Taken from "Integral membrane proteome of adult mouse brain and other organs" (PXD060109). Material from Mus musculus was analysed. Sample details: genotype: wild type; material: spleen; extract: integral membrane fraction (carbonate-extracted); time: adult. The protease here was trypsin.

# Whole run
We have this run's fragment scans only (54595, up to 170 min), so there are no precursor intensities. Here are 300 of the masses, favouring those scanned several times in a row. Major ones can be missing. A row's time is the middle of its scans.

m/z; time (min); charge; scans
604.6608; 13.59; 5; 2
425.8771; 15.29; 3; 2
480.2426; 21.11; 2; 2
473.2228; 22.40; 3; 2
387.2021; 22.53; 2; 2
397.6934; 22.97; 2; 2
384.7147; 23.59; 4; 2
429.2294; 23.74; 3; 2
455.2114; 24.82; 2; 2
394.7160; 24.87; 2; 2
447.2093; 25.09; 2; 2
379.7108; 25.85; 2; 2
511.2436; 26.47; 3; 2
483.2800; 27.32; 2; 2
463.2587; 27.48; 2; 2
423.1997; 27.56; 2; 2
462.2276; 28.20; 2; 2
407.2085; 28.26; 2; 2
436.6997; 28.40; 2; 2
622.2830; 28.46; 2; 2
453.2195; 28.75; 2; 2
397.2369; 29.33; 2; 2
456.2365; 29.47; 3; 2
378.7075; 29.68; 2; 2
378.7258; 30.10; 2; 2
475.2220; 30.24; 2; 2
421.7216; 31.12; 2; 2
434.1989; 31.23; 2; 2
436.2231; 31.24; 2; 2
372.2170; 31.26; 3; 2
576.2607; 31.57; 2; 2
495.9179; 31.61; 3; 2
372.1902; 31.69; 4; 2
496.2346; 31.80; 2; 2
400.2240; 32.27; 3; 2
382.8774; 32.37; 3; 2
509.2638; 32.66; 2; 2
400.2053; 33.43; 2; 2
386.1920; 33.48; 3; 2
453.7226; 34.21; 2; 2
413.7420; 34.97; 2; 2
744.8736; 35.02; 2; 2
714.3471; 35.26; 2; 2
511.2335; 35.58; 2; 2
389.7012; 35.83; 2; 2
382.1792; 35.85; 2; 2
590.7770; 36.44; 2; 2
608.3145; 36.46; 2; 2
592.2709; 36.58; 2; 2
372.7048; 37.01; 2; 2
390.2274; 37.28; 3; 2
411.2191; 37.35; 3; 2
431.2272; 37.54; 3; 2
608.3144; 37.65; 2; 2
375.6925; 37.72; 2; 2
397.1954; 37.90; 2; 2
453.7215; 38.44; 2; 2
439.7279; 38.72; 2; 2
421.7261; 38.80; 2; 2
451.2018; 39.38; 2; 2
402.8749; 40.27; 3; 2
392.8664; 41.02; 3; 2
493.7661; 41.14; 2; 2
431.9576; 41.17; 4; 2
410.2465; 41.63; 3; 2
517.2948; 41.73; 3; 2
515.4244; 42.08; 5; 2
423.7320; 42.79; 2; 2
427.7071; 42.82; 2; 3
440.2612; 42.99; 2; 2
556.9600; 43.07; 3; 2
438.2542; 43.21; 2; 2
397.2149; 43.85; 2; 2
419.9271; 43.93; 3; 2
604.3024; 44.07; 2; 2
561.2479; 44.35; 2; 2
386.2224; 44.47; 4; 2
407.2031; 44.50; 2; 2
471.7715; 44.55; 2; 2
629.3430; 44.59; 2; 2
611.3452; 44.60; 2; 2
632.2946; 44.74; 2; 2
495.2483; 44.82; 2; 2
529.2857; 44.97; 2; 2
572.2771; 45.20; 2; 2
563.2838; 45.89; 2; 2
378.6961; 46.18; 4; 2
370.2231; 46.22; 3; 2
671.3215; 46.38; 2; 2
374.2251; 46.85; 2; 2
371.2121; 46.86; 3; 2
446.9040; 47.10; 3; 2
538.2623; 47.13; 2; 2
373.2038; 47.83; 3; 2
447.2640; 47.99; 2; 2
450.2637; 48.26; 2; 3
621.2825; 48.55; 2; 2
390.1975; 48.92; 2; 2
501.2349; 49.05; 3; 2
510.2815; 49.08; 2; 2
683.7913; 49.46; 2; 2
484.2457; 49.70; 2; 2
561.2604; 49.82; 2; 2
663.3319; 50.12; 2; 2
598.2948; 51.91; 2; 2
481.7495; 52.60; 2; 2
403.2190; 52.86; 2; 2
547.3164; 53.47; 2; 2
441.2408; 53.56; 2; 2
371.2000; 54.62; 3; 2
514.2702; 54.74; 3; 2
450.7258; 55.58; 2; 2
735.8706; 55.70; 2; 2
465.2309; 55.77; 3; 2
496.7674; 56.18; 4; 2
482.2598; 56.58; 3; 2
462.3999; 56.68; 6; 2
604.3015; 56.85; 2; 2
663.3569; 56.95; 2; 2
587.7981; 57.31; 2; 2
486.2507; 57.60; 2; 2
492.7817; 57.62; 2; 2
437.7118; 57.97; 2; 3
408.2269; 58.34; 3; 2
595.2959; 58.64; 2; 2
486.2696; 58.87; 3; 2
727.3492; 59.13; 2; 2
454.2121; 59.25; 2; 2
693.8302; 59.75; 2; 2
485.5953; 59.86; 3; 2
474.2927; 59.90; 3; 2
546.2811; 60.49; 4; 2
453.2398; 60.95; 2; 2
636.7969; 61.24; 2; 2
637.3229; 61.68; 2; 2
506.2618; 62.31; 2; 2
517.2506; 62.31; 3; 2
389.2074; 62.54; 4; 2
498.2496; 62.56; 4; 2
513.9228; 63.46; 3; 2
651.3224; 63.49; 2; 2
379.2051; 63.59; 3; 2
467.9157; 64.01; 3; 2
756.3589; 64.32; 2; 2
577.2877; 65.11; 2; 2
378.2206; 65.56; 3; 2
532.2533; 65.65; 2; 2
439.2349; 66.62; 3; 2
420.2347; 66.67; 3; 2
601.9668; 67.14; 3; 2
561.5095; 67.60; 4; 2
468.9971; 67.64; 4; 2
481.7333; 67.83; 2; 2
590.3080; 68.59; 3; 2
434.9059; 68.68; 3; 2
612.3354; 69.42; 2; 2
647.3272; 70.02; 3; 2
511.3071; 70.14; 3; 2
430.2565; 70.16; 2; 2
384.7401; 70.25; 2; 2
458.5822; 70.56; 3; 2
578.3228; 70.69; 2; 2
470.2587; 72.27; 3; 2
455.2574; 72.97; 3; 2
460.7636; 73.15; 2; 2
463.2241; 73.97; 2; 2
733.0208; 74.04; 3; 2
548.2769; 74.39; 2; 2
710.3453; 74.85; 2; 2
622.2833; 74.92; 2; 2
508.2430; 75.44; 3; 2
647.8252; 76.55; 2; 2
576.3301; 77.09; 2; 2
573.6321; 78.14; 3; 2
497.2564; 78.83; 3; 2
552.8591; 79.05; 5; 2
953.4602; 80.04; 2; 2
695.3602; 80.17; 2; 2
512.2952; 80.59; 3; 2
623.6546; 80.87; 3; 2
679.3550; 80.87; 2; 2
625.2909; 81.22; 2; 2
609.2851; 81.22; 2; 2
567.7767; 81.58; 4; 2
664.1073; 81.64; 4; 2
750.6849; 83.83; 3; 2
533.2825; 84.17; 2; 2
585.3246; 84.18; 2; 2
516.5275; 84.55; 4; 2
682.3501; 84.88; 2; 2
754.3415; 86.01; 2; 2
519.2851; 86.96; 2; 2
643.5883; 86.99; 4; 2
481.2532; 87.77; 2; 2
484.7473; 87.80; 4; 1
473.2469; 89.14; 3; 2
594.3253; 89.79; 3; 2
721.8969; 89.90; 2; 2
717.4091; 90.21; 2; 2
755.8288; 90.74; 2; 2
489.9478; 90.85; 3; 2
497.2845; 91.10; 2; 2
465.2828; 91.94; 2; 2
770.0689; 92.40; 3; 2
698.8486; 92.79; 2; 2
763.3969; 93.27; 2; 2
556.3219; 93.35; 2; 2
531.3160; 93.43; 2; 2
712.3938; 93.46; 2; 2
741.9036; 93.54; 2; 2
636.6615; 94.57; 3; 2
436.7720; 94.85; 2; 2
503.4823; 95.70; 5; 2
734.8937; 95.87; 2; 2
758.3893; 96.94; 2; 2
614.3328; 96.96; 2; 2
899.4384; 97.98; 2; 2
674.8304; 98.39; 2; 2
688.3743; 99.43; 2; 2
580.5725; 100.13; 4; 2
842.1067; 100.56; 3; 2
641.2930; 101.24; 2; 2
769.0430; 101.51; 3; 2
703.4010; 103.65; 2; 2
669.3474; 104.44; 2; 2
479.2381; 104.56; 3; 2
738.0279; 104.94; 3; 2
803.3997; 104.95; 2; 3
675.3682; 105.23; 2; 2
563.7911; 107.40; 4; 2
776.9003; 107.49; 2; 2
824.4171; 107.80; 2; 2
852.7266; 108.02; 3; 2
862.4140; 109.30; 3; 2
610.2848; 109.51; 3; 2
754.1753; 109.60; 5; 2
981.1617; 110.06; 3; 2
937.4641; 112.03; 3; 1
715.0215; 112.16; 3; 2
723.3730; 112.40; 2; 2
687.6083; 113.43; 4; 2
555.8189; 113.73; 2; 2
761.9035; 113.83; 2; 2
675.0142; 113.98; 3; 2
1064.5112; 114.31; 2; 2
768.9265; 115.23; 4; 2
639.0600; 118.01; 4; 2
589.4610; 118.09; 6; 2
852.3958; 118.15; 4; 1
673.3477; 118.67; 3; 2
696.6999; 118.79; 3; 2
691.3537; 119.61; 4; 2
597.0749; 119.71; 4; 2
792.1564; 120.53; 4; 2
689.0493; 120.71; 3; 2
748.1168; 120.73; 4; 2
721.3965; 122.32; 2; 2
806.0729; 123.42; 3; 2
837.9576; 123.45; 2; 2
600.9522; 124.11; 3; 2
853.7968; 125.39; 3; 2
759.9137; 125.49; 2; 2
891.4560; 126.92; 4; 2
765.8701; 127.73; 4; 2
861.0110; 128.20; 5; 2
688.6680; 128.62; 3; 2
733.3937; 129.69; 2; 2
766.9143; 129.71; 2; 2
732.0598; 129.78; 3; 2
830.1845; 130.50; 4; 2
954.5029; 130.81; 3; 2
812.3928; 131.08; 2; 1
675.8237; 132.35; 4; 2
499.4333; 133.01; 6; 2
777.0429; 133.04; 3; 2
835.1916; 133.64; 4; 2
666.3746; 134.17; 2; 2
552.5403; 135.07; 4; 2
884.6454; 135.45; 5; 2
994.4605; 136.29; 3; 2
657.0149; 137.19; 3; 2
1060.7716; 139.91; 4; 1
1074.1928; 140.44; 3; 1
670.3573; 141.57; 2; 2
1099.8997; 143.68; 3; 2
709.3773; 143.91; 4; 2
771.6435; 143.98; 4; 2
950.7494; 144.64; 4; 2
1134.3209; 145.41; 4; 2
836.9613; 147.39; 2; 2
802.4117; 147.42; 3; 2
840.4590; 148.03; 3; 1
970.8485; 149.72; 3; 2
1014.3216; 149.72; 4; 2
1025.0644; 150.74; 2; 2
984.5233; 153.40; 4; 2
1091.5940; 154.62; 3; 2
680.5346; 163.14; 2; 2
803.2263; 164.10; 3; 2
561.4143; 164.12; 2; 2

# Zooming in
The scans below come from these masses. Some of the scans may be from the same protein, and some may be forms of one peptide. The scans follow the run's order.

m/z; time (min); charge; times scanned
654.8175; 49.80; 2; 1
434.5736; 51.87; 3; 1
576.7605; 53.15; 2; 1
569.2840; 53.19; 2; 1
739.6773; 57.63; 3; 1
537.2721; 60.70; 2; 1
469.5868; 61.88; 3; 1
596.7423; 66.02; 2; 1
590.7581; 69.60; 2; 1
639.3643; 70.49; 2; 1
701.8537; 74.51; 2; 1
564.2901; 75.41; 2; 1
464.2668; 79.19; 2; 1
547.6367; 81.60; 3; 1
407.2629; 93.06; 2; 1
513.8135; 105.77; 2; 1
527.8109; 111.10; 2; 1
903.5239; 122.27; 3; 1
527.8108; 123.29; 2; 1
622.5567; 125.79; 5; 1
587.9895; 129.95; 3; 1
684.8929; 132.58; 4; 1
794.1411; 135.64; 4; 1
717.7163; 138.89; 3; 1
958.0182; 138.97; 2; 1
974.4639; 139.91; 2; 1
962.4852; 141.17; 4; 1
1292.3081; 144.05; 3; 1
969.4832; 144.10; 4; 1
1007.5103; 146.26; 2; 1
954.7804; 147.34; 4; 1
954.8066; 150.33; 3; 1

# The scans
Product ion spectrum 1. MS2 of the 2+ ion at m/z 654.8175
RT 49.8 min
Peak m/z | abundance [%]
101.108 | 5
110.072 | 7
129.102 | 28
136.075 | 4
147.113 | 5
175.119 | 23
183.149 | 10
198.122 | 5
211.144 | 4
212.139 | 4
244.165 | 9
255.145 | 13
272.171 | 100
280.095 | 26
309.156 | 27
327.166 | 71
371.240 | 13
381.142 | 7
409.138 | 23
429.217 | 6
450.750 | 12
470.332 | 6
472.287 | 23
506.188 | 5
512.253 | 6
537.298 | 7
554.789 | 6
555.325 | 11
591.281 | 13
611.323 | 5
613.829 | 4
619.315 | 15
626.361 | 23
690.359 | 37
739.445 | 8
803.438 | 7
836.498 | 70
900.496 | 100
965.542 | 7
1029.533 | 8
Fragment annotation: 101.108: a1, 175.119: y1, 183.149: int(PI-CO), 211.144: int(PI), 255.145: y2-NH3, 272.171: y2, 280.095: b2, 371.240: y3, 381.142: a3, 409.138: b3, 429.217: int(PIAM(+15.99)), 450.750: y8²⁺, 472.287: y4, 506.188: b4, 555.325: y5-CH4SO, 619.315: y5, 626.361: y6-CH4SO, 690.359: y6, 739.445: y7-CH4SO, 803.438: y7, 836.498: y8-CH4SO, 900.496: y8, 965.542: y9-CH4SO, 1029.533: y9
Proposed peptides:
1. KC(+47.98)EPIAM(+15.99)TVPR | 0.85

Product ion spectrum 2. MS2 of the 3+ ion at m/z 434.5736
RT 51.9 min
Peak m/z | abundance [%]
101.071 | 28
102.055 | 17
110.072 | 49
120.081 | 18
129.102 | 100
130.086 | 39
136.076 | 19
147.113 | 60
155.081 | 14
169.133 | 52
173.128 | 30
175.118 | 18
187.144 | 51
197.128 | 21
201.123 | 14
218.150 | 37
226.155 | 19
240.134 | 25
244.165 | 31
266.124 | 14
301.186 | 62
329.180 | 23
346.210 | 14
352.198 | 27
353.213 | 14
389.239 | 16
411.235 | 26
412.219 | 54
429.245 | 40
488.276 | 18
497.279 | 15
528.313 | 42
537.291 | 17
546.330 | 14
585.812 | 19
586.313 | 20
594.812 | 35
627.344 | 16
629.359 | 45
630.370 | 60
Fragment annotation: 101.071: immonium Q, 102.055: immonium E, 129.102: y1-H2O, 130.086: y1-NH3, 147.113: y1, 201.123: a2, 218.150: y2, 329.180: y3-NH3, 346.210: y3, 528.313: y5-H2O, 546.330: y5, 585.812: y10-H2O²⁺, 586.313: y10-H2O²⁺ iso1, 594.812: y10²⁺, 627.344: b5
Proposed peptides:
1. LDRLEETVQAK | 0.99
Probable second peptide in the scan: TLHQSKPVTITVQGPK/4 at m/z 434.25, with 244.165: y2, 301.186: y3, 352.198: b3, 429.245: y4, 629.359: y6

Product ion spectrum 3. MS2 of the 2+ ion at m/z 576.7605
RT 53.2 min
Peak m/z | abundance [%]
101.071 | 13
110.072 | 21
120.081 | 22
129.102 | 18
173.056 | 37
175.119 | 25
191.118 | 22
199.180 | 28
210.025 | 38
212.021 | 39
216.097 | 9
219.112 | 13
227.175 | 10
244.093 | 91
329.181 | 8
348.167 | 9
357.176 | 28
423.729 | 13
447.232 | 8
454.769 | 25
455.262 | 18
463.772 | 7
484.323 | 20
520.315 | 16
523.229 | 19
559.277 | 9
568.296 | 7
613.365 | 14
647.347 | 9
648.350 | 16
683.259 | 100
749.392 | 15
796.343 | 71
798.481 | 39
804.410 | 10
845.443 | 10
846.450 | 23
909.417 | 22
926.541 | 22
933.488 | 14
Fragment annotation: 173.056: b2, 175.119: y1, 216.097: a3, 244.093: b3, 329.181: a4, 357.176: b4, 523.229: y4, 683.259: y5, 796.343: y6
Proposed peptides:
1. DGALIC(+57.02)TSC(+57.02)R | 0.99
Probable second peptide in the scan: LLQGKEPVIR/2 at m/z 576.86, with 227.175: b2, 484.323: y4, 613.365: y5, 798.481: y7, 926.541: y8

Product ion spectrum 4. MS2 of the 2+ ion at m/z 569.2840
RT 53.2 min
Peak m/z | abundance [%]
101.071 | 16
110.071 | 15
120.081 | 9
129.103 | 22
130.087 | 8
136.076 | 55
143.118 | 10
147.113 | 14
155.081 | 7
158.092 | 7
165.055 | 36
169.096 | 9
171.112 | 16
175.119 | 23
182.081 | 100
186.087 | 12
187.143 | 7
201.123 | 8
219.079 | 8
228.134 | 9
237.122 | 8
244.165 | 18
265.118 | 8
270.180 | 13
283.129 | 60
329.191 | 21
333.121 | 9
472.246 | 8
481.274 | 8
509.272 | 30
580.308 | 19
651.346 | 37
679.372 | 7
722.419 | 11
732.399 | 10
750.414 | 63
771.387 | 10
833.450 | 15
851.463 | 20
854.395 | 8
Fragment annotation: none made
Proposed peptides: unassigned

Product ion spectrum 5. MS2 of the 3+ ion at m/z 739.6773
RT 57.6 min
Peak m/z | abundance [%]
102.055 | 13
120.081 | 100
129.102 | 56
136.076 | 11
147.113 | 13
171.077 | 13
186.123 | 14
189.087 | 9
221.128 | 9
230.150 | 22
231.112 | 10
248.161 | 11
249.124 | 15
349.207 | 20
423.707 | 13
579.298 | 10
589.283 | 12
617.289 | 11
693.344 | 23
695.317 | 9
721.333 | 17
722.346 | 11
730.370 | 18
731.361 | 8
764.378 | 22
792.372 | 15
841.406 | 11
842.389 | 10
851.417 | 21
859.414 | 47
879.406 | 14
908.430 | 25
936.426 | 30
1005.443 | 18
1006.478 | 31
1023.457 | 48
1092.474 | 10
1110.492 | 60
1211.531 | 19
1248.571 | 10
Fragment annotation: none made
Proposed peptides: unassigned

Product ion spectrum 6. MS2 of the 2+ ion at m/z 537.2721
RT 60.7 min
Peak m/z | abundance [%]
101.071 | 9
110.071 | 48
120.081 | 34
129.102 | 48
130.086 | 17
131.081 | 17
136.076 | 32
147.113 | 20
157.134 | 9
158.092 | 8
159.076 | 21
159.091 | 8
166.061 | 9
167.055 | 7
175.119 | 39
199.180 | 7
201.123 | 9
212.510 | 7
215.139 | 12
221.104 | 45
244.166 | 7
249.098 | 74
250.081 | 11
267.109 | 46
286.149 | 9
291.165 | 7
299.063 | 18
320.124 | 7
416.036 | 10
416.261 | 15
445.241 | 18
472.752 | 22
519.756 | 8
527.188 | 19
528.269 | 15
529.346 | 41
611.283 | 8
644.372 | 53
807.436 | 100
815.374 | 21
Fragment annotation: 101.071: immonium Q, 110.071: immonium H, 136.076: immonium Y, 158.092: y1-NH3, 175.119: y1, 249.098: b2-H2O, 267.109: b2, 286.149: y2-NH3, 416.261: y3, 472.752: y7²⁺, 527.188: b4-H2O, 528.269: precursor-H2O²⁺, 529.346: y4, 644.372: y5, 807.436: y6
Proposed peptides:
1. EHYDLLQR | 0.99

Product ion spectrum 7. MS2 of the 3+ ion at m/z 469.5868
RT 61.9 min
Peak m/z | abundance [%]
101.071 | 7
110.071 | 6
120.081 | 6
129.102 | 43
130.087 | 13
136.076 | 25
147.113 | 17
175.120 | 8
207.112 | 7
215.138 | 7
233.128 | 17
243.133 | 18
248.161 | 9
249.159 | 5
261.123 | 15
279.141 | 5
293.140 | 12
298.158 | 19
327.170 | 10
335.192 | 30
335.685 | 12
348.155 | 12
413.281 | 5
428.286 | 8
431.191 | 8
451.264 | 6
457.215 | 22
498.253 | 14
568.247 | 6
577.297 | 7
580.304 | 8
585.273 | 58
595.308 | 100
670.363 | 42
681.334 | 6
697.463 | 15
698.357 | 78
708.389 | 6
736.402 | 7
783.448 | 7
Fragment annotation: none made
Proposed peptides: not identified

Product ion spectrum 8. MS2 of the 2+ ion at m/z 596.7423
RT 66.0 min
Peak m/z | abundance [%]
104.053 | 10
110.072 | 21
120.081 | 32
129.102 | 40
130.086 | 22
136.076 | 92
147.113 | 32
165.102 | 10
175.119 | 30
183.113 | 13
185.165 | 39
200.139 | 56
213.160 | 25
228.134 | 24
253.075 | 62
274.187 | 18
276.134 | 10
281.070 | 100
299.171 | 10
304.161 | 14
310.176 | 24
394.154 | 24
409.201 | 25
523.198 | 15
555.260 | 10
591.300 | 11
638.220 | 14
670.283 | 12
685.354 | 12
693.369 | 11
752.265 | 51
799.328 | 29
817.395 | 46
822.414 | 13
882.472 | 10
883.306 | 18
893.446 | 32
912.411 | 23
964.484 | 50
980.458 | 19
Fragment annotation: none made
Proposed peptides: no peptide assigned

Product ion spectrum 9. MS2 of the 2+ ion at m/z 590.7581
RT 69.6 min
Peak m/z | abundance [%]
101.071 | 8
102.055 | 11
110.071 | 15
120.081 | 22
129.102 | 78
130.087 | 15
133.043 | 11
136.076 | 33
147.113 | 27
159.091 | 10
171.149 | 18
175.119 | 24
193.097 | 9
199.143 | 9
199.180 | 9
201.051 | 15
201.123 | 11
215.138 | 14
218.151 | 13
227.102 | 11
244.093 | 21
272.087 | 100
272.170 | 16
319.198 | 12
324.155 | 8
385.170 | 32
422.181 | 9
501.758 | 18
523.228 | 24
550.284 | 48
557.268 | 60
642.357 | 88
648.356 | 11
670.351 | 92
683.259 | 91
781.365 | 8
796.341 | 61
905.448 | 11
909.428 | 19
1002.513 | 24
Compared with scan 3, this peptide measures about 28.00 Da heavier. Shared peaks include that scan's y1, y4, y5 and y6. Shifted by that mass: that scan's b2 to 201.051, b3 to 272.087, b4 to 385.170.
Fragment annotation: 133.043: immonium C(cam), 175.119: y1, 201.051: b2, 244.093: a3, 272.087: b3, 385.170: b4, 422.181: y3, 523.228: y4, 683.259: y5, 796.341: y6, 909.428: y7
Proposed peptides:
1. (+27.99)-DGALIC(+57.02)TSC(+57.02)R | 0.85

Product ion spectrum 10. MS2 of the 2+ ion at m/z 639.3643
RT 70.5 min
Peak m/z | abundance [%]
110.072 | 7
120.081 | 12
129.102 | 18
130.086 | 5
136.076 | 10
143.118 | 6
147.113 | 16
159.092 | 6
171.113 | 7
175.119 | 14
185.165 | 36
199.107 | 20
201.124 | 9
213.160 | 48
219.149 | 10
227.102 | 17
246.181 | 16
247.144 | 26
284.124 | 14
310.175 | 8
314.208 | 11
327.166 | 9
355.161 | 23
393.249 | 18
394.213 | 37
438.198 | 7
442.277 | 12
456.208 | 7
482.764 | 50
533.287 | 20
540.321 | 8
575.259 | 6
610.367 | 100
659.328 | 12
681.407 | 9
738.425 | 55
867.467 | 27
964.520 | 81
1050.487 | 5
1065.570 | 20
Fragment annotation: 143.118: int(GL-CO), 171.113: int(GL), 175.119: y1, 185.165: a2, 199.107: int(TP), 201.124: int(VT), 213.160: b2, 227.102: int(PE), 284.124: int(PEG), 314.208: b3, 355.161: int(PEGA), 393.249: b4-H2O, 442.277: y4, 482.764: y10²⁺, 533.287: y11²⁺, 610.367: y6, 681.407: y7, 738.425: y8, 867.467: y9, 964.520: y10, 1065.570: y11
Proposed peptides:
1. LVTPEGAPAPGLR | 0.99

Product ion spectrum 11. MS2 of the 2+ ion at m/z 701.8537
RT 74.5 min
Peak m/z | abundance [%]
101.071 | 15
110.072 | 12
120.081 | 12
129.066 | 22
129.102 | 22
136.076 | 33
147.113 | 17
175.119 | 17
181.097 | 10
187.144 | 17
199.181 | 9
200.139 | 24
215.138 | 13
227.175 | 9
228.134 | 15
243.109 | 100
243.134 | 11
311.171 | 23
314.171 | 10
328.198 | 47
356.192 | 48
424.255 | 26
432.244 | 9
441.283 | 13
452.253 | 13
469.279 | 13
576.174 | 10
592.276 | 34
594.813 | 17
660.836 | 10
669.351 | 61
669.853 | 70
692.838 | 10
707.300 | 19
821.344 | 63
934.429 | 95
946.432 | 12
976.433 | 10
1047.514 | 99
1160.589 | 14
Fragment annotation: 101.071: a2, 129.066: b2, 129.102: y1-H2O, 147.113: y1, 199.181: int(IL-CO), 200.139: int(NI-CO), 227.175: int(IL), 228.134: int(NI), 243.109: b3, 328.198: a4, 356.192: b4, 432.244: y4, 441.283: a5, 452.253: b5-NH3, 469.279: b5, 592.276: y5, 707.300: y6, 821.344: y7, 934.429: y8, 1047.514: y9, 1160.589: y10
Proposed peptides:
1. GANILINDC(+57.02)GEVK | 0.99

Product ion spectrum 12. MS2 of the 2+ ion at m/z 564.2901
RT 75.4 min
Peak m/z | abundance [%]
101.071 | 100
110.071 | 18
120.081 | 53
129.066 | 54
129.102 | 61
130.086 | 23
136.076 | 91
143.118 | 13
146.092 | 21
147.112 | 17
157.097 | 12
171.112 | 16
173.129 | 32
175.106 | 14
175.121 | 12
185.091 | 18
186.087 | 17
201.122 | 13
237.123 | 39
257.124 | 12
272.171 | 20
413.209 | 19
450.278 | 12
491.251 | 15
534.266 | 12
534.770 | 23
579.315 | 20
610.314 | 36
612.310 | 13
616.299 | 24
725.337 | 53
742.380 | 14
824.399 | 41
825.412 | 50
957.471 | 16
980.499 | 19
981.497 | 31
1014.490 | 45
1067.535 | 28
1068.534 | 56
Fragment annotation: 120.081: immonium F, 129.102: y1-H2O, 130.086: y1-NH3, 136.076: immonium Y, 143.118: a2, 147.112: y1, 171.112: b2, 413.209: y7-H2O²⁺, 579.315: y5, 742.380: y6, 825.412: y7-H2O, 957.471: y9, 1014.490: y10
Proposed peptides:
1. LGGGTYGEVFK | 0.99
Probable second peptide in the scan: AGQTTYSGVVDC(+57.02)FRK/3 at m/z 563.61, with 129.066: b2, 257.124: b3, 610.314: y4, 725.337: y5, 980.499: y8, 1067.535: y9

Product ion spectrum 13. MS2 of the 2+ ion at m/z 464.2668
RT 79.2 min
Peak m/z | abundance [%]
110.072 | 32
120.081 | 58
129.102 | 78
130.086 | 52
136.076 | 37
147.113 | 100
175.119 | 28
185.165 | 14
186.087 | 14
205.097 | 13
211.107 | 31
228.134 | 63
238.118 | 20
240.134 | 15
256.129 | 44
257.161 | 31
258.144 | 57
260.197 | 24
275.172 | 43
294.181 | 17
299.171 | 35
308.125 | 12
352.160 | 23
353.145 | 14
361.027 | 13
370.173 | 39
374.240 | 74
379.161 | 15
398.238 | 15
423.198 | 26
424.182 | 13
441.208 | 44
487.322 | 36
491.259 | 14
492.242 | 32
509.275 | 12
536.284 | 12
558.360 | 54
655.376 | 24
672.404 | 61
Fragment annotation: 129.102: y1-H2O, 130.086: y1-NH3, 147.113: y1, 186.087: int(NA), 228.134: a2, 238.118: b2-H2O, 256.129: b2, 257.161: y2-H2O, 258.144: y2-NH3, 275.172: y2, 299.171: int(LNA), 352.160: b3-H2O, 353.145: b3-NH3, 370.173: b3, 374.240: y3, 398.238: int(NAIV), 423.198: b4-H2O, 424.182: b4-NH3, 441.208: b4, 487.322: y4, 536.284: b5-H2O, 558.360: y5, 655.376: y6-NH3, 672.404: y6
Proposed peptides:
1. (+27.99)-NLNAIVQK | 0.80

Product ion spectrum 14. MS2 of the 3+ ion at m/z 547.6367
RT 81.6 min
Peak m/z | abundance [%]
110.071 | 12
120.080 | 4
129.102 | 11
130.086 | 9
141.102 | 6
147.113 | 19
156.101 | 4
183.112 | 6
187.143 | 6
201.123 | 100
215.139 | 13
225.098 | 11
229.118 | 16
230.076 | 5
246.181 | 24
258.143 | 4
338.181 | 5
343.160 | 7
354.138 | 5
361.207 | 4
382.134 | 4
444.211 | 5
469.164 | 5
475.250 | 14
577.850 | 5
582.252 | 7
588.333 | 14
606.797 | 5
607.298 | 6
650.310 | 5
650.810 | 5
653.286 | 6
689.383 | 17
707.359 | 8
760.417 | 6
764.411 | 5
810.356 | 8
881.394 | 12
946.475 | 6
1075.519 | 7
Fragment annotation: 129.102: y1-H2O, 130.086: y1-NH3, 147.113: y1, 215.139: a2, 258.143: y2-NH3, 577.850: y10²⁺, 764.411: y13²⁺
Proposed peptides:
1. LEEDVRNLNAIVQK | 0.60
Probable second peptide in the scan: DLLSHEDAATLNDVK/3 at m/z 547.61, with 229.118: b2, 246.181: y2, 361.207: y3, 475.250: y4, 588.333: y5, 689.383: y6, 760.417: y7, 881.394: b8

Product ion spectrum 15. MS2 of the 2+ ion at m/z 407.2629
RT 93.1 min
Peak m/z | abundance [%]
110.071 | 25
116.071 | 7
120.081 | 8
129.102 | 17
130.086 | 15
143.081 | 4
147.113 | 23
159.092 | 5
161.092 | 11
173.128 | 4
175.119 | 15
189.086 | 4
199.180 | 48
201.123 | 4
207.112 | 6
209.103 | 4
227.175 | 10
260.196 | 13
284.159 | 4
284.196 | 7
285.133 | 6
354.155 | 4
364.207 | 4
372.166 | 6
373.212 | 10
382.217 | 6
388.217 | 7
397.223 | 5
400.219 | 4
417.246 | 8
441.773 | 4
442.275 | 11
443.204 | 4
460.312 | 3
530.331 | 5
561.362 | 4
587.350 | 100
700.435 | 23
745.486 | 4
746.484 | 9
Fragment annotation: 175.119: y1, 199.180: a2, 227.175: b2, 284.196: b3, 400.219: y3-NH3, 417.246: y3, 530.331: y4, 587.350: y5, 700.435: y6
Proposed peptides:
1. ILGLLER | 0.98

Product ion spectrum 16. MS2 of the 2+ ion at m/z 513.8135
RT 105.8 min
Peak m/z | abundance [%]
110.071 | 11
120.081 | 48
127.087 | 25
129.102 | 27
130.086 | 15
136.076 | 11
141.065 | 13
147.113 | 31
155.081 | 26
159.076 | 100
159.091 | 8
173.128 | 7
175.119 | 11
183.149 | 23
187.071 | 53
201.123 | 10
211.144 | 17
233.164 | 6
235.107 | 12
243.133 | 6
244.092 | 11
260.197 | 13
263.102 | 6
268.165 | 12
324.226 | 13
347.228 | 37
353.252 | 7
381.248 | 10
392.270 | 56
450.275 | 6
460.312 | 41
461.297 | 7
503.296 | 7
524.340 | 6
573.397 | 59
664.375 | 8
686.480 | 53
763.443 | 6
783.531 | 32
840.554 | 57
Fragment annotation: 127.087: int(GP-CO), 129.102: y1-H2O, 130.086: y1-NH3, 147.113: y1, 155.081: int(GP), 159.076: a2, 173.128: int(IS-CO), 183.149: int(PL-CO), 187.071: b2, 201.123: int(IS), 211.144: int(PL), 244.092: b3, 260.197: y2, 268.165: int(GPL), 324.226: int(PLL), 347.228: y3, 381.248: int(GPLL), 392.270: y7²⁺, 460.312: y4, 524.340: int(PLLIS), 573.397: y5, 686.480: y6, 783.531: y7, 840.554: y8
Proposed peptides:
1. DAGPLLISLK | 0.99

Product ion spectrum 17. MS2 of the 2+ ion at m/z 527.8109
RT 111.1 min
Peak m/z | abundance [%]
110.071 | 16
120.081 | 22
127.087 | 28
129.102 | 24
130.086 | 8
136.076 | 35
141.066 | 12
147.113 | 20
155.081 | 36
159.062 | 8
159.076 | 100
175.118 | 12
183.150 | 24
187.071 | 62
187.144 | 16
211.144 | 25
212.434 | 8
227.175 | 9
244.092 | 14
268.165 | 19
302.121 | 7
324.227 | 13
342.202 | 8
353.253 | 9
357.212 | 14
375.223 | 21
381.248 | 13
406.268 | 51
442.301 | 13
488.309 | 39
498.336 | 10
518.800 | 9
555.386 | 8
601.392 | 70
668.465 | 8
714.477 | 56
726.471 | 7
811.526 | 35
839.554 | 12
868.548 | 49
Compared with scan 16, the neutral mass is about 27.99 Da heavier. The peaks in common include that scan's b2, b3 and y1. Moved by the same mass: that scan's y3 to 375.223, y4 to 488.309, y5 to 601.392, y6 to 714.477, y7 to 811.526.
Fragment annotation: 127.087: int(GP-CO), 129.102: y1-H2O, 130.086: y1-NH3, 147.113: y1, 155.081: int(GP), 159.076: a2, 183.150: int(PL-CO), 187.071: b2, 211.144: int(PL), 227.175: int(LL), 244.092: b3, 268.165: int(GPL), 324.227: int(PLL), 342.202: int(LIS(+27.99)), 357.212: y3-H2O, 375.223: y3, 381.248: int(GPLL), 406.268: y7²⁺, 488.309: y4, 518.800: precursor-H2O²⁺, 601.392: y5, 714.477: y6, 811.526: y7, 868.548: y8
Proposed peptides:
1. DAGPLLIS(+27.99)LK | 0.90

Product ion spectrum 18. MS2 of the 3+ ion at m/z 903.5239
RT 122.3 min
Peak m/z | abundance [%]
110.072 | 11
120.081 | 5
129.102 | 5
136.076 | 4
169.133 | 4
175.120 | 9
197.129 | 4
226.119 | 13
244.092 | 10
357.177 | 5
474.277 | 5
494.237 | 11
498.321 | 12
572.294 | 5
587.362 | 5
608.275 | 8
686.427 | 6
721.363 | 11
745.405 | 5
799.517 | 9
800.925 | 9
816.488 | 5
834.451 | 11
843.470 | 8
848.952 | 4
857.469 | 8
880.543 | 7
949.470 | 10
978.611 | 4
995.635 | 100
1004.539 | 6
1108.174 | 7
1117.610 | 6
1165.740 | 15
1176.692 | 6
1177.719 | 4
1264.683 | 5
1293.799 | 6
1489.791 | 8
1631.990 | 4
Fragment annotation: 110.072: immonium H, 169.133: int(PV-CO), 175.120: y1, 197.129: int(PV), 226.119: int(PQ), 244.092: b2, 357.177: b3, 474.277: y4, 494.237: b4, 498.321: y9²⁺, 587.362: y5, 608.275: b5, 686.427: y6, 721.363: b6, 799.517: y7, 800.925: b14²⁺, 816.488: y15²⁺, 834.451: b7, 848.952: b15-NH3²⁺, 857.469: b15²⁺, 880.543: y16²⁺, 949.470: b8, 978.611: y9-NH3, 995.635: y9, 1108.174: y20²⁺, 1165.740: y11, 1176.692: y21²⁺, 1293.799: y12, 1631.990: y15
Proposed peptides:
1. NELHNLLDKPQLQGIPVLVLGNKR | 0.99

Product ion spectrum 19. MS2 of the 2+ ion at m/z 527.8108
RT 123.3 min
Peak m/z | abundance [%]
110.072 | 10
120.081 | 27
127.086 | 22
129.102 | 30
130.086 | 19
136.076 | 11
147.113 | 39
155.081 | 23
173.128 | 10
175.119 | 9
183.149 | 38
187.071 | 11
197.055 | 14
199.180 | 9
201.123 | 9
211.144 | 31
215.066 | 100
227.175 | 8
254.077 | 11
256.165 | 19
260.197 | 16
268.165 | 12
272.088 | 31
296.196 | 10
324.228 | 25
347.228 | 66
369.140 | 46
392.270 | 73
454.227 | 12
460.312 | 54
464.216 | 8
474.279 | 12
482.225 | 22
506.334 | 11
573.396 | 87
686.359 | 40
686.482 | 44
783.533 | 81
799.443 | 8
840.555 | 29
Compared with scan 16, this peptide measures about 27.99 Da heavier. The peaks in common include that scan's y2, y3, y4, y5, y6, y7, y7²⁺ and y8. Moved by the same mass: scan 16's b2 to 215.066, b3 to 272.088.
Fragment annotation: 127.086: int(GP-CO), 129.102: y1-H2O, 130.086: y1-NH3, 147.113: y1, 155.081: int(GP), 173.128: int(IS-CO), 183.149: int(PL-CO), 187.071: a2, 197.055: b2-H2O, 199.180: int(LL-CO), 201.123: int(IS), 211.144: int(PL), 215.066: b2, 227.175: int(LL), 254.077: b3-H2O, 260.197: y2, 268.165: int(GPL), 272.088: b3, 324.228: int(PLL), 347.228: y3, 369.140: b4, 392.270: y7²⁺, 454.227: a5, 460.312: y4, 464.216: b5-H2O, 482.225: b5, 573.396: y5, 686.482: y6, 783.533: y7, 840.555: y8
Proposed peptides:
1. (+27.99)-DAGPLLISLK | 0.85

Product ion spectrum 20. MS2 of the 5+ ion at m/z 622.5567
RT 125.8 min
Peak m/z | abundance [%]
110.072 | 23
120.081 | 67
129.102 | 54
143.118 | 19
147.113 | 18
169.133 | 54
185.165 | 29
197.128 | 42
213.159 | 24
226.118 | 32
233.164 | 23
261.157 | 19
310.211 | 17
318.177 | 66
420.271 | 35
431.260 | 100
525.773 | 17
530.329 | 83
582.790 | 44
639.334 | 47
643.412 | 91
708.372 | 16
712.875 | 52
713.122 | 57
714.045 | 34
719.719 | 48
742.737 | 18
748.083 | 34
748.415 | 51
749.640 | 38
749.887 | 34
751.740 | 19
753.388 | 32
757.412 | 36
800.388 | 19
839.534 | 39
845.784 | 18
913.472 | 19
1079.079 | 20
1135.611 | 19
Fragment annotation: 110.072: immonium H, 129.102: y1-H2O, 147.113: y1, 169.133: int(PV-CO), 185.165: int(VL-CO), 197.128: int(PV), 213.159: int(VL), 226.118: int(PQ), 261.157: y2, 310.211: int(IPV), 318.177: y3, 420.271: y8²⁺, 431.260: y4, 525.773: b9²⁺, 530.329: y5, 582.790: b10²⁺, 639.334: b11²⁺, 643.412: y6, 719.719: b19³⁺, 753.388: b13²⁺, 757.412: b20³⁺, 800.388: b7, 839.534: y8, 913.472: b8, 1079.079: b19²⁺, 1135.611: b20²⁺
Proposed peptides:
1. IEASRNELHNLLDKPQLQGIPVLVLGNK | 0.99

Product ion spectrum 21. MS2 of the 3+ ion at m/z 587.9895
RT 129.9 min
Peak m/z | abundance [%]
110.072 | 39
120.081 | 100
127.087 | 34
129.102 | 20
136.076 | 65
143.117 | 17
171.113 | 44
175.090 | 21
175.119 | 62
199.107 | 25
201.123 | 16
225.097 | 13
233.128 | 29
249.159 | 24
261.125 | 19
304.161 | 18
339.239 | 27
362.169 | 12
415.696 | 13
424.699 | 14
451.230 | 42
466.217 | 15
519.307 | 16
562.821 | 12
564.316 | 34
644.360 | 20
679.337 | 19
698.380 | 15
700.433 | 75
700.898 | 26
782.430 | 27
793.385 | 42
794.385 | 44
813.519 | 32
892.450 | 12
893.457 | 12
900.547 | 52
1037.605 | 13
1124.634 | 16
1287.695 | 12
Fragment annotation: 110.072: immonium H, 136.076: immonium Y, 171.113: a2, 175.119: y1, 199.107: b2, 201.123: int(SI), 225.097: int(SH), 233.128: int(PY-CO), 261.125: int(PY), 304.161: y2, 362.169: b3, 466.217: b8-H2O²⁺, 519.307: y9²⁺, 562.821: y10²⁺, 644.360: y11²⁺, 700.433: y6, 700.898: y12²⁺, 782.430: y13²⁺, 813.519: y7, 900.547: y8, 1037.605: y9, 1124.634: y10, 1287.695: y11
Proposed peptides:
1. TPYLYSHSILGLLER | 0.99

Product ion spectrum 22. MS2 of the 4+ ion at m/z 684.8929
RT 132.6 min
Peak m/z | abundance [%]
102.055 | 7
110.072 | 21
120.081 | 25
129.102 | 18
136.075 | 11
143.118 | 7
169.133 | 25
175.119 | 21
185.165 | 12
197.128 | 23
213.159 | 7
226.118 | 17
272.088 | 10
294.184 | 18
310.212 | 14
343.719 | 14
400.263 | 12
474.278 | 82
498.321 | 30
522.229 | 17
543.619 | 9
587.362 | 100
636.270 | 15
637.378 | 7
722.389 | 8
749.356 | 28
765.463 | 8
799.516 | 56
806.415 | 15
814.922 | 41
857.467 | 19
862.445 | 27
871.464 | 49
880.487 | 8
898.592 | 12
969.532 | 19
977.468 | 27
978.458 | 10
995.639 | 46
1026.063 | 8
Compared with scan 18, the neutral mass is about 27.99 Da heavier. Shared peaks include that scan's y1, y4, y5, y7, y9 and y9²⁺. Shifted by that mass: that scan's b2 to 272.088, b4 to 522.229, b5 to 636.270, b6 to 749.356, b7 to 862.445.
Fragment annotation: 102.055: immonium E, 110.072: immonium H, 169.133: int(PV-CO), 175.119: y1, 185.165: int(VL-CO), 197.128: int(PV), 213.159: int(VL), 226.118: int(PQ), 272.088: b2, 294.184: y5²⁺, 310.212: int(IPV), 343.719: y6²⁺, 400.263: y7²⁺, 474.278: y4, 498.321: y9²⁺, 522.229: b4, 543.619: b14³⁺, 587.362: y5, 636.270: b5, 722.389: b12²⁺, 749.356: b6, 799.516: y7, 806.415: b14-NH3²⁺, 814.922: b14²⁺, 862.445: b7, 871.464: b15²⁺, 898.592: y8, 969.532: b17²⁺, 977.468: b8, 995.639: y9, 1026.063: b18²⁺
Proposed peptides:
1. (+27.99)-NELHNLLDKPQLQGIPVLVLGNKR | 0.90

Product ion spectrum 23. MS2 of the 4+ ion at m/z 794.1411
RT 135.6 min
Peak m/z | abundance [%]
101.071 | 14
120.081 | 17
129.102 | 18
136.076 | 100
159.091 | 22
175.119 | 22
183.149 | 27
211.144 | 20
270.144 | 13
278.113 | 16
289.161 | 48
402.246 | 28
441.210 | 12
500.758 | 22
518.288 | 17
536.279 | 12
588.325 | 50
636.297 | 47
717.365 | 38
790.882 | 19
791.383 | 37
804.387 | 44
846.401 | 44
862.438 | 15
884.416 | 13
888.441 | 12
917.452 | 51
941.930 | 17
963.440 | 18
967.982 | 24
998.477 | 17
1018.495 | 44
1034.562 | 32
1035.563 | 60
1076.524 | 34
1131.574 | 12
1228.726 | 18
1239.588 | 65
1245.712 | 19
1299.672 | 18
Fragment annotation: 101.071: immonium Q, 120.081: immonium F, 136.076: immonium Y, 159.091: immonium W, 175.119: y1, 270.144: int(PTA), 289.161: y3, 402.246: y4, 588.325: y5, 717.365: y6, 846.401: y7, 917.452: y8, 963.440: b8, 967.982: y19²⁺, 1018.495: y9, 1076.524: b9, 1131.574: y10, 1239.588: b10, 1299.672: y12
Proposed peptides:
1. KSDLFQEDLYPPTAGPDPALTAEEWLGGR | 0.90

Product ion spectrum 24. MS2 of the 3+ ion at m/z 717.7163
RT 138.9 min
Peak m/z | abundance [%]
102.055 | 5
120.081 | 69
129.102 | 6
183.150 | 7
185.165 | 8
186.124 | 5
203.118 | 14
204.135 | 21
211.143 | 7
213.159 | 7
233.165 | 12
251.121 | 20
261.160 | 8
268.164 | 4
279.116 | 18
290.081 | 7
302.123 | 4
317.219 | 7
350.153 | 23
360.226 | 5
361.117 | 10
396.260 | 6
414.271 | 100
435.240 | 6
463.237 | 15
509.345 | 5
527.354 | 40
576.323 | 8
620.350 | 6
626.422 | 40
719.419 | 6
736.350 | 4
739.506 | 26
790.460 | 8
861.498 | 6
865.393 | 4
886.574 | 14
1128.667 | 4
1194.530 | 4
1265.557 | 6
Fragment annotation: 102.055: immonium E, 120.081: immonium F, 129.102: y1-H2O, 183.150: int(LP-CO), 185.165: int(LV-CO), 186.124: y2-H2O, 204.135: y2, 211.143: int(LP), 213.159: int(LV), 233.165: int(FL-CO), 251.121: a2, 261.160: int(FL), 268.164: int(PLG), 279.116: b2, 290.081: int(C(+57.02)E), 317.219: y3, 350.153: b3, 360.226: int(FLV), 361.117: int(C(+57.02)EA), 396.260: y4-H2O, 414.271: y4, 435.240: a4, 463.237: b4, 527.354: y5, 576.323: b5, 626.422: y6, 736.350: b6, 739.506: y7, 865.393: b7, 886.574: y8, 1128.667: y12, 1194.530: b12, 1265.557: b13
Proposed peptides:
1. FMALIC(+57.02)EASGGGAFLVLPLGK | 0.99

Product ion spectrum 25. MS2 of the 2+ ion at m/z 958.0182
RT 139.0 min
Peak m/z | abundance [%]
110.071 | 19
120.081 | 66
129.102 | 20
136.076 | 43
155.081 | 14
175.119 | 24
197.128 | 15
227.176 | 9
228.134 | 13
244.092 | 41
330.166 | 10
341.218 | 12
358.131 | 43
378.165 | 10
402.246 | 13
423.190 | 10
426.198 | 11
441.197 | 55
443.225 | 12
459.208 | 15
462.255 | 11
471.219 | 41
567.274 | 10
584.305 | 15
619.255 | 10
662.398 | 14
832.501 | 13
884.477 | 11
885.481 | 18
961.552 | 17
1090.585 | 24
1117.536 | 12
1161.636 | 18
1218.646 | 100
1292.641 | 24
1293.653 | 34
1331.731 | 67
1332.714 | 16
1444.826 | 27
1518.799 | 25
Fragment annotation: 120.081: immonium F, 175.119: y1, 227.176: int(LL), 228.134: int(NL), 244.092: b2, 341.218: int(NLL), 358.131: b3, 402.246: y3, 443.225: a4, 471.219: b4, 567.274: b5-NH3, 584.305: b5, 662.398: y5, 832.501: y7, 961.552: y8, 1090.585: y9, 1161.636: y10, 1218.646: y11, 1331.731: y12, 1444.826: y13
Proposed peptides:
1. DQNLLLGAEEGIFILNR | 0.99

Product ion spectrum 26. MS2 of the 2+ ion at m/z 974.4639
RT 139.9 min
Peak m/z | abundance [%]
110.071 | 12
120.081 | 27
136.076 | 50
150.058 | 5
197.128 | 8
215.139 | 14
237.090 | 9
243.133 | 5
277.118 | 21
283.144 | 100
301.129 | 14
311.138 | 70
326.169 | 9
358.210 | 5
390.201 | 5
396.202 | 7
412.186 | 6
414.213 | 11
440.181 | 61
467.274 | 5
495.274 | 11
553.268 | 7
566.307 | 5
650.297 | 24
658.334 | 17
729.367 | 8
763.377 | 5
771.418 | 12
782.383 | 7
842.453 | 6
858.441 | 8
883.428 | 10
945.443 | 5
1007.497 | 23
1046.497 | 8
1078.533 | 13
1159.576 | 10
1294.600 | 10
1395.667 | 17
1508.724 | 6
Fragment annotation: 110.071: immonium H, 120.081: immonium F, 136.076: immonium Y, 150.058: y1, 197.128: int(IT-H2O), 215.139: int(IT), 237.090: y2, 243.133: int(EI), 277.118: int(FE), 283.144: a2, 301.129: int(HY), 311.138: b2, 358.210: int(PFL), 390.201: int(FEI), 412.186: a3, 414.213: int(LHY), 440.181: b3, 553.268: b4, 650.297: y5, 658.334: int(PFLHY), 763.377: y6, 771.418: int(PFLHYL), 1007.497: y8, 1078.533: y9, 1294.600: y11, 1395.667: y12, 1508.724: y13
Proposed peptides:
1. YFEITSEAPFLHYLSM | 0.99

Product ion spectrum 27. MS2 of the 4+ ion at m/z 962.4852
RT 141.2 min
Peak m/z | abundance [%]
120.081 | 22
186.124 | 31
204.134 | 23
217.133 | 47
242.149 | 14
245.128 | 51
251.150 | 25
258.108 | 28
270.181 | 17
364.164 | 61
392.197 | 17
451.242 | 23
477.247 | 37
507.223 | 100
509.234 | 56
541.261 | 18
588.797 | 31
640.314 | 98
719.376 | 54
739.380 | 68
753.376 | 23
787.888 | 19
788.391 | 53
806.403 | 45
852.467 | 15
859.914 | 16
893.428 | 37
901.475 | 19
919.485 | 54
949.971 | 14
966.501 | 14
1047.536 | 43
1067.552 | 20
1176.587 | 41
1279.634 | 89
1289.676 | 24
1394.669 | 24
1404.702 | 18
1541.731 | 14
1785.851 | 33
Fragment annotation: 120.081: immonium F, 186.124: y2-H2O, 204.134: y2, 217.133: int(PF-CO), 242.149: int(LQ), 245.128: int(PF), 251.150: b2, 258.108: int(QE), 270.181: int(GVL), 364.164: y3, 392.197: int(PFF), 451.242: b8-H2O²⁺, 477.247: y4, 507.223: int(PFFD), 509.234: b4, 541.261: int(PDTNI), 588.797: b10²⁺, 640.314: y5, 719.376: b6, 739.380: y6, 753.376: b13²⁺, 787.888: b14-H2O²⁺, 788.391: b7-H2O, 806.403: b7, 852.467: y7, 859.914: b16-H2O²⁺, 893.428: y15²⁺, 901.475: b8-H2O, 919.485: b8, 949.971: y16²⁺, 966.501: y8, 1047.536: b9, 1067.552: y9, 1176.587: b10, 1279.634: y11, 1289.676: b11, 1394.669: y12, 1404.702: b12, 1541.731: y13, 1785.851: y15
Proposed peptides:
1. HLEEPLSLQELDTSSGVLLPFFDPDTNIVYLC(+57.02)GK | 0.99

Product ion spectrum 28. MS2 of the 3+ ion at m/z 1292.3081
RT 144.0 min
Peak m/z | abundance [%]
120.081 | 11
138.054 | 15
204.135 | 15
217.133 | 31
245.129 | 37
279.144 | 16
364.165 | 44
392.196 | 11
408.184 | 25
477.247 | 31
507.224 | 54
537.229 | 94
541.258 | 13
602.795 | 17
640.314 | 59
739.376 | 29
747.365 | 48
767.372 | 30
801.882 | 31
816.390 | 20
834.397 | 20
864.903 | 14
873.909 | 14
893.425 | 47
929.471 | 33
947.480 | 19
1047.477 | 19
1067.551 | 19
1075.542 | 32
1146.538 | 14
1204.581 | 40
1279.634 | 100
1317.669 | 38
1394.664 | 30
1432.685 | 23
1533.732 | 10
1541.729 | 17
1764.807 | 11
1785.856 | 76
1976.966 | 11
Against scan 27, this peptide measures about 27.99 Da heavier. The peaks in common include scan 27's y5, y6, y9, y11, y12, y13, y15 and y15²⁺. Moved by the same mass: scan 27's b2 to 279.144, b4 to 537.229, b6 to 747.365, b7 to 834.397, b8 to 947.480.
Fragment annotation: 120.081: immonium F, 204.135: y2, 217.133: int(PF-CO), 245.129: int(PF), 279.144: b2, 364.165: y3, 392.196: int(PFF), 408.184: b3, 477.247: y4, 507.224: int(PFFD), 537.229: b4, 541.258: int(PDTNI), 602.795: b10²⁺, 640.314: y5, 739.376: y6, 747.365: b6, 767.372: b13²⁺, 801.882: b14-H2O²⁺, 816.390: b7-H2O, 834.397: b7, 873.909: b16-H2O²⁺, 893.425: y15²⁺, 929.471: b8-H2O, 947.480: b8, 1067.551: y9, 1075.542: b9, 1204.581: b10, 1279.634: y11, 1317.669: b11, 1394.664: y12, 1432.685: b12, 1533.732: b13, 1541.729: y13, 1764.807: b16, 1785.856: y15, 1976.966: b18
Proposed peptides:
1. (+27.99)-HLEEPLSLQELDTSSGVLLPFFDPDTNIVYLC(+57.02)GK | 0.75

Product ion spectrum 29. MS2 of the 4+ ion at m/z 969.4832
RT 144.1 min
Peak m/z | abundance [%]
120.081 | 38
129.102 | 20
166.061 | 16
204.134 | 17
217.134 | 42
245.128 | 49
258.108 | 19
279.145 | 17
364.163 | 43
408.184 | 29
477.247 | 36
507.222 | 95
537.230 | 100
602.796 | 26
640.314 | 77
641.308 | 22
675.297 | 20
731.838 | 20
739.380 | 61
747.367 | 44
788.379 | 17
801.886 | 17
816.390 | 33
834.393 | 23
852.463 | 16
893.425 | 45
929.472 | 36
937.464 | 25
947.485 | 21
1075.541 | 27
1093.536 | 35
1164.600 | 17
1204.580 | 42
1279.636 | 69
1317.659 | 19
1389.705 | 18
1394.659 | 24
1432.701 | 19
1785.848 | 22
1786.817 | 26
Compared with scan 27, the neutral mass is about 27.99 Da heavier. Recurring here: that scan's y4, y5, y6, y7, y11, y12, y15 and y15²⁺. Shifted by that mass: scan 27's b2 to 279.145, b4 to 537.230, b6 to 747.367, b7 to 834.393, b8 to 947.485.
Fragment annotation: 120.081: immonium F, 129.102: y1-H2O, 166.061: b1, 204.134: y2, 217.134: int(PF-CO), 245.128: int(PF), 258.108: int(QE), 279.145: b2, 364.163: y3, 408.184: b3, 477.247: y4, 507.222: int(PFFD), 537.230: b4, 602.796: b10²⁺, 640.314: y5, 739.380: y6, 747.367: b6, 801.886: b14-H2O²⁺, 816.390: b7-H2O, 834.393: b7, 852.463: y7, 893.425: y15²⁺, 929.472: b8-H2O, 947.485: b8, 1075.541: b9, 1204.580: b10, 1279.636: y11, 1317.659: b11, 1394.659: y12, 1432.701: b12, 1785.848: y15
Proposed peptides:
1. (+27.99)-HLEEPLSLQELDTSSGVLLPFFDPDTNIVYLC(+57.02)GK | 0.80

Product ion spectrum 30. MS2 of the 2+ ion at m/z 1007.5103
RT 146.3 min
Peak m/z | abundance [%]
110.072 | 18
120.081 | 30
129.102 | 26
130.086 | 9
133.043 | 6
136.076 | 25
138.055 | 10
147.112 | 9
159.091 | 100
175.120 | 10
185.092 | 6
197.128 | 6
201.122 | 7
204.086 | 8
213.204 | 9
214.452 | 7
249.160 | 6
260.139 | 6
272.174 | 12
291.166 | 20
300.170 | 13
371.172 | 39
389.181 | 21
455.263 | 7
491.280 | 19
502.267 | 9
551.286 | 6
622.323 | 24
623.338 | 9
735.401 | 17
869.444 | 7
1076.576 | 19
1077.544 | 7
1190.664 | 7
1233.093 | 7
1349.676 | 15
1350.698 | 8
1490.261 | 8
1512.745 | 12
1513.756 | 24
Fragment annotation: 129.102: y1-H2O, 130.086: y1-NH3, 133.043: immonium C(cam), 136.076: immonium Y, 147.112: y1, 159.091: immonium W, 185.092: b2-H2O, 201.122: int(SL), 272.174: int(WL-CO), 291.166: y3, 300.170: int(WL), 371.172: b3-H2O, 389.181: b3, 455.263: int(INNL), 491.280: y5, 502.267: b4, 622.323: y6, 735.401: y7, 1076.576: y10, 1349.676: y12, 1512.745: y13
Proposed peptides:
1. TTWLYC(+57.02)INNLLMSLSGK | 0.99

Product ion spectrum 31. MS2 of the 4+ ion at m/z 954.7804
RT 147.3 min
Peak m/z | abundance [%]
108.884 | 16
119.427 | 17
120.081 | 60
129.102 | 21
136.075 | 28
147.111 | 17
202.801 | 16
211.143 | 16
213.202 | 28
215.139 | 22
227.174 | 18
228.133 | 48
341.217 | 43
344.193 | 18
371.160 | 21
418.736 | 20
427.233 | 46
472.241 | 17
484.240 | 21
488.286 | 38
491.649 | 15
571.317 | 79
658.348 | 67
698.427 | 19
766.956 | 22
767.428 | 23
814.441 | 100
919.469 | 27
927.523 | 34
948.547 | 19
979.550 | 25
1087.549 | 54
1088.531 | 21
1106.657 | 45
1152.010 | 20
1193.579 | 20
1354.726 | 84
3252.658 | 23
Fragment annotation: 120.081: immonium F, 129.102: y1-H2O, 147.111: y1, 211.143: int(PL), 215.139: int(TL), 227.174: int(LL), 228.133: b2, 341.217: b3, 344.193: int(PVF), 484.240: int(PGSEL), 488.286: b4, 571.317: y6, 658.348: y7, 698.427: b6, 814.441: y9, 919.469: y19²⁺, 927.523: y10, 1087.549: y11, 1106.657: b10, 1354.726: y14
Proposed peptides:
1. QVLFPLPTPLPVFTLLTTPGSELPAVC(+57.02)IGVSPGQAAK | 0.90

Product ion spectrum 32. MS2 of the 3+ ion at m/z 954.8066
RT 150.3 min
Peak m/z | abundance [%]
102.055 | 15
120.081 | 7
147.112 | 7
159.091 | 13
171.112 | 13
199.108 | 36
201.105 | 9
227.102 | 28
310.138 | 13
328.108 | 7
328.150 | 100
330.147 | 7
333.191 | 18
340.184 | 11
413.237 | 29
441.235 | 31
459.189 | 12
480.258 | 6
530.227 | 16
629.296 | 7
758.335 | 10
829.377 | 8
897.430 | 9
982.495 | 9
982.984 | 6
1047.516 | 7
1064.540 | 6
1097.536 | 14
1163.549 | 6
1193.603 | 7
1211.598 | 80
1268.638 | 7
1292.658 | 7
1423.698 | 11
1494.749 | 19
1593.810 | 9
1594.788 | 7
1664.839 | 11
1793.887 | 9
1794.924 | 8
Fragment annotation: 102.055: immonium E, 120.081: immonium F, 147.112: y1, 159.091: immonium W, 171.112: a2, 199.108: b2, 227.102: int(PE), 310.138: b3-H2O, 328.150: b3, 330.147: int(PMT), 333.191: y2, 340.184: int(PEI), 413.237: a4, 441.235: b4, 459.189: int(PMTE), 480.258: y3, 530.227: int(PMTEA), 629.296: int(PMTEAV), 897.430: y15²⁺, 982.495: y17²⁺, 1047.516: y8-NH3, 1064.540: y8, 1097.536: y19²⁺, 1193.603: y9, 1211.598: y21²⁺, 1292.658: y10, 1423.698: y11, 1494.749: y12, 1593.810: y13, 1664.839: y14, 1793.887: y15
Proposed peptides:
1. TPEIPMTEAVEAVAMVEDRLEAFWK | 0.99

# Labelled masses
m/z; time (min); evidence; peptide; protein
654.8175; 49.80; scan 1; KC(+47.98)EPIAM(+15.99)TVPR; Coro1a
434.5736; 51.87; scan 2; LDRLEETVQAK; Coro1a
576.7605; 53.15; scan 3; DGALIC(+57.02)TSC(+57.02)R; Coro1a
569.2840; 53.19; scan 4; unknown; -
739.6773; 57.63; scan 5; unknown; -
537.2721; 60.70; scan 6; EHYDLLQR; Map4k1
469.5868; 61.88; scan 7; unknown; -
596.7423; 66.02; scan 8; unknown; -
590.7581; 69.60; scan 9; (+27.99)-DGALIC(+57.02)TSC(+57.02)R; Coro1a
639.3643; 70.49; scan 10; LVTPEGAPAPGLR; Map4k1
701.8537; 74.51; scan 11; GANILINDC(+57.02)GEVK; Map4k1
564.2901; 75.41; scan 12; LGGGTYGEVFK; Map4k1
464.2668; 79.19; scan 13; (+27.99)-NLNAIVQK (uncertain); Coro1a, if the peptide is right
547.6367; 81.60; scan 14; LEEDVRNLNAIVQK (uncertain); Coro1a, if the peptide is right
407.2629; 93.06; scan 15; ILGLLER; Map4k1 (or a close relative)
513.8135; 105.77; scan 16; DAGPLLISLK; Coro1a
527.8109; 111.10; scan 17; DAGPLLIS(+27.99)LK; Coro1a
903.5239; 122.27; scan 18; NELHNLLDKPQLQGIPVLVLGNKR; Arl8b (or a close relative)
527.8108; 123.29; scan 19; (+27.99)-DAGPLLISLK; Coro1a
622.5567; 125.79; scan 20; IEASRNELHNLLDKPQLQGIPVLVLGNK; Arl8b
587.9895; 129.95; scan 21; TPYLYSHSILGLLER; Map4k1
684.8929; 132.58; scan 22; (+27.99)-NELHNLLDKPQLQGIPVLVLGNKR; Arl8b (or a close relative)
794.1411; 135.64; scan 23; KSDLFQEDLYPPTAGPDPALTAEEWLGGR; Coro1a
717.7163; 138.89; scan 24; FMALIC(+57.02)EASGGGAFLVLPLGK; Coro1a
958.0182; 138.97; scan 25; DQNLLLGAEEGIFILNR; Map4k1
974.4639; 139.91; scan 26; YFEITSEAPFLHYLSM; Coro1a
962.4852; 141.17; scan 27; HLEEPLSLQELDTSSGVLLPFFDPDTNIVYLC(+57.02)GK; Coro1a
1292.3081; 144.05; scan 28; (+27.99)-HLEEPLSLQELDTSSGVLLPFFDPDTNIVYLC(+57.02)GK (uncertain); Coro1a, if the peptide is right
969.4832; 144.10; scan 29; (+27.99)-HLEEPLSLQELDTSSGVLLPFFDPDTNIVYLC(+57.02)GK (uncertain); Coro1a, if the peptide is right
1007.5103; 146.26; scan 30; TTWLYC(+57.02)INNLLMSLSGK; Map4k1
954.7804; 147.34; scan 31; QVLFPLPTPLPVFTLLTTPGSELPAVC(+57.02)IGVSPGQAAK; Map4k1
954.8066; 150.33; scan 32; TPEIPMTEAVEAVAMVEDRLEAFWK; Map4k1

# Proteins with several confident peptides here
- Scans 1, 2, 3, 9, 16, 17, 19, 23, 24, 26 and 27: 8 peptides of Coronin-1A (Coro1a, O89053). These scans cover residues 46-66, 187-196, 254-287, 294-309, 344-393 and 451-461 of its 461 residues. Scans 13, 14, 28 and 29 may belong here too.
- Scans 6, 10, 11, 12, 15, 21, 25, 30, 31 and 32: 10 peptides of Mitogen-activated protein kinase kinase kinase kinase 1 (Map4k1, P70218). These scans cover residues 15-33, 140-152, 517-533, 548-579, 654-690 and 737-774 of its 827 residues. 1 of the peptides could also come from a close relative.
- Scans 18, 20 and 22: 2 peptides of ADP-ribosylation factor-like protein 8B (Arl8b, Q9CQW2). These scans cover residues 104-132 of its 186 residues. 1 of the peptides could also come from a close relative.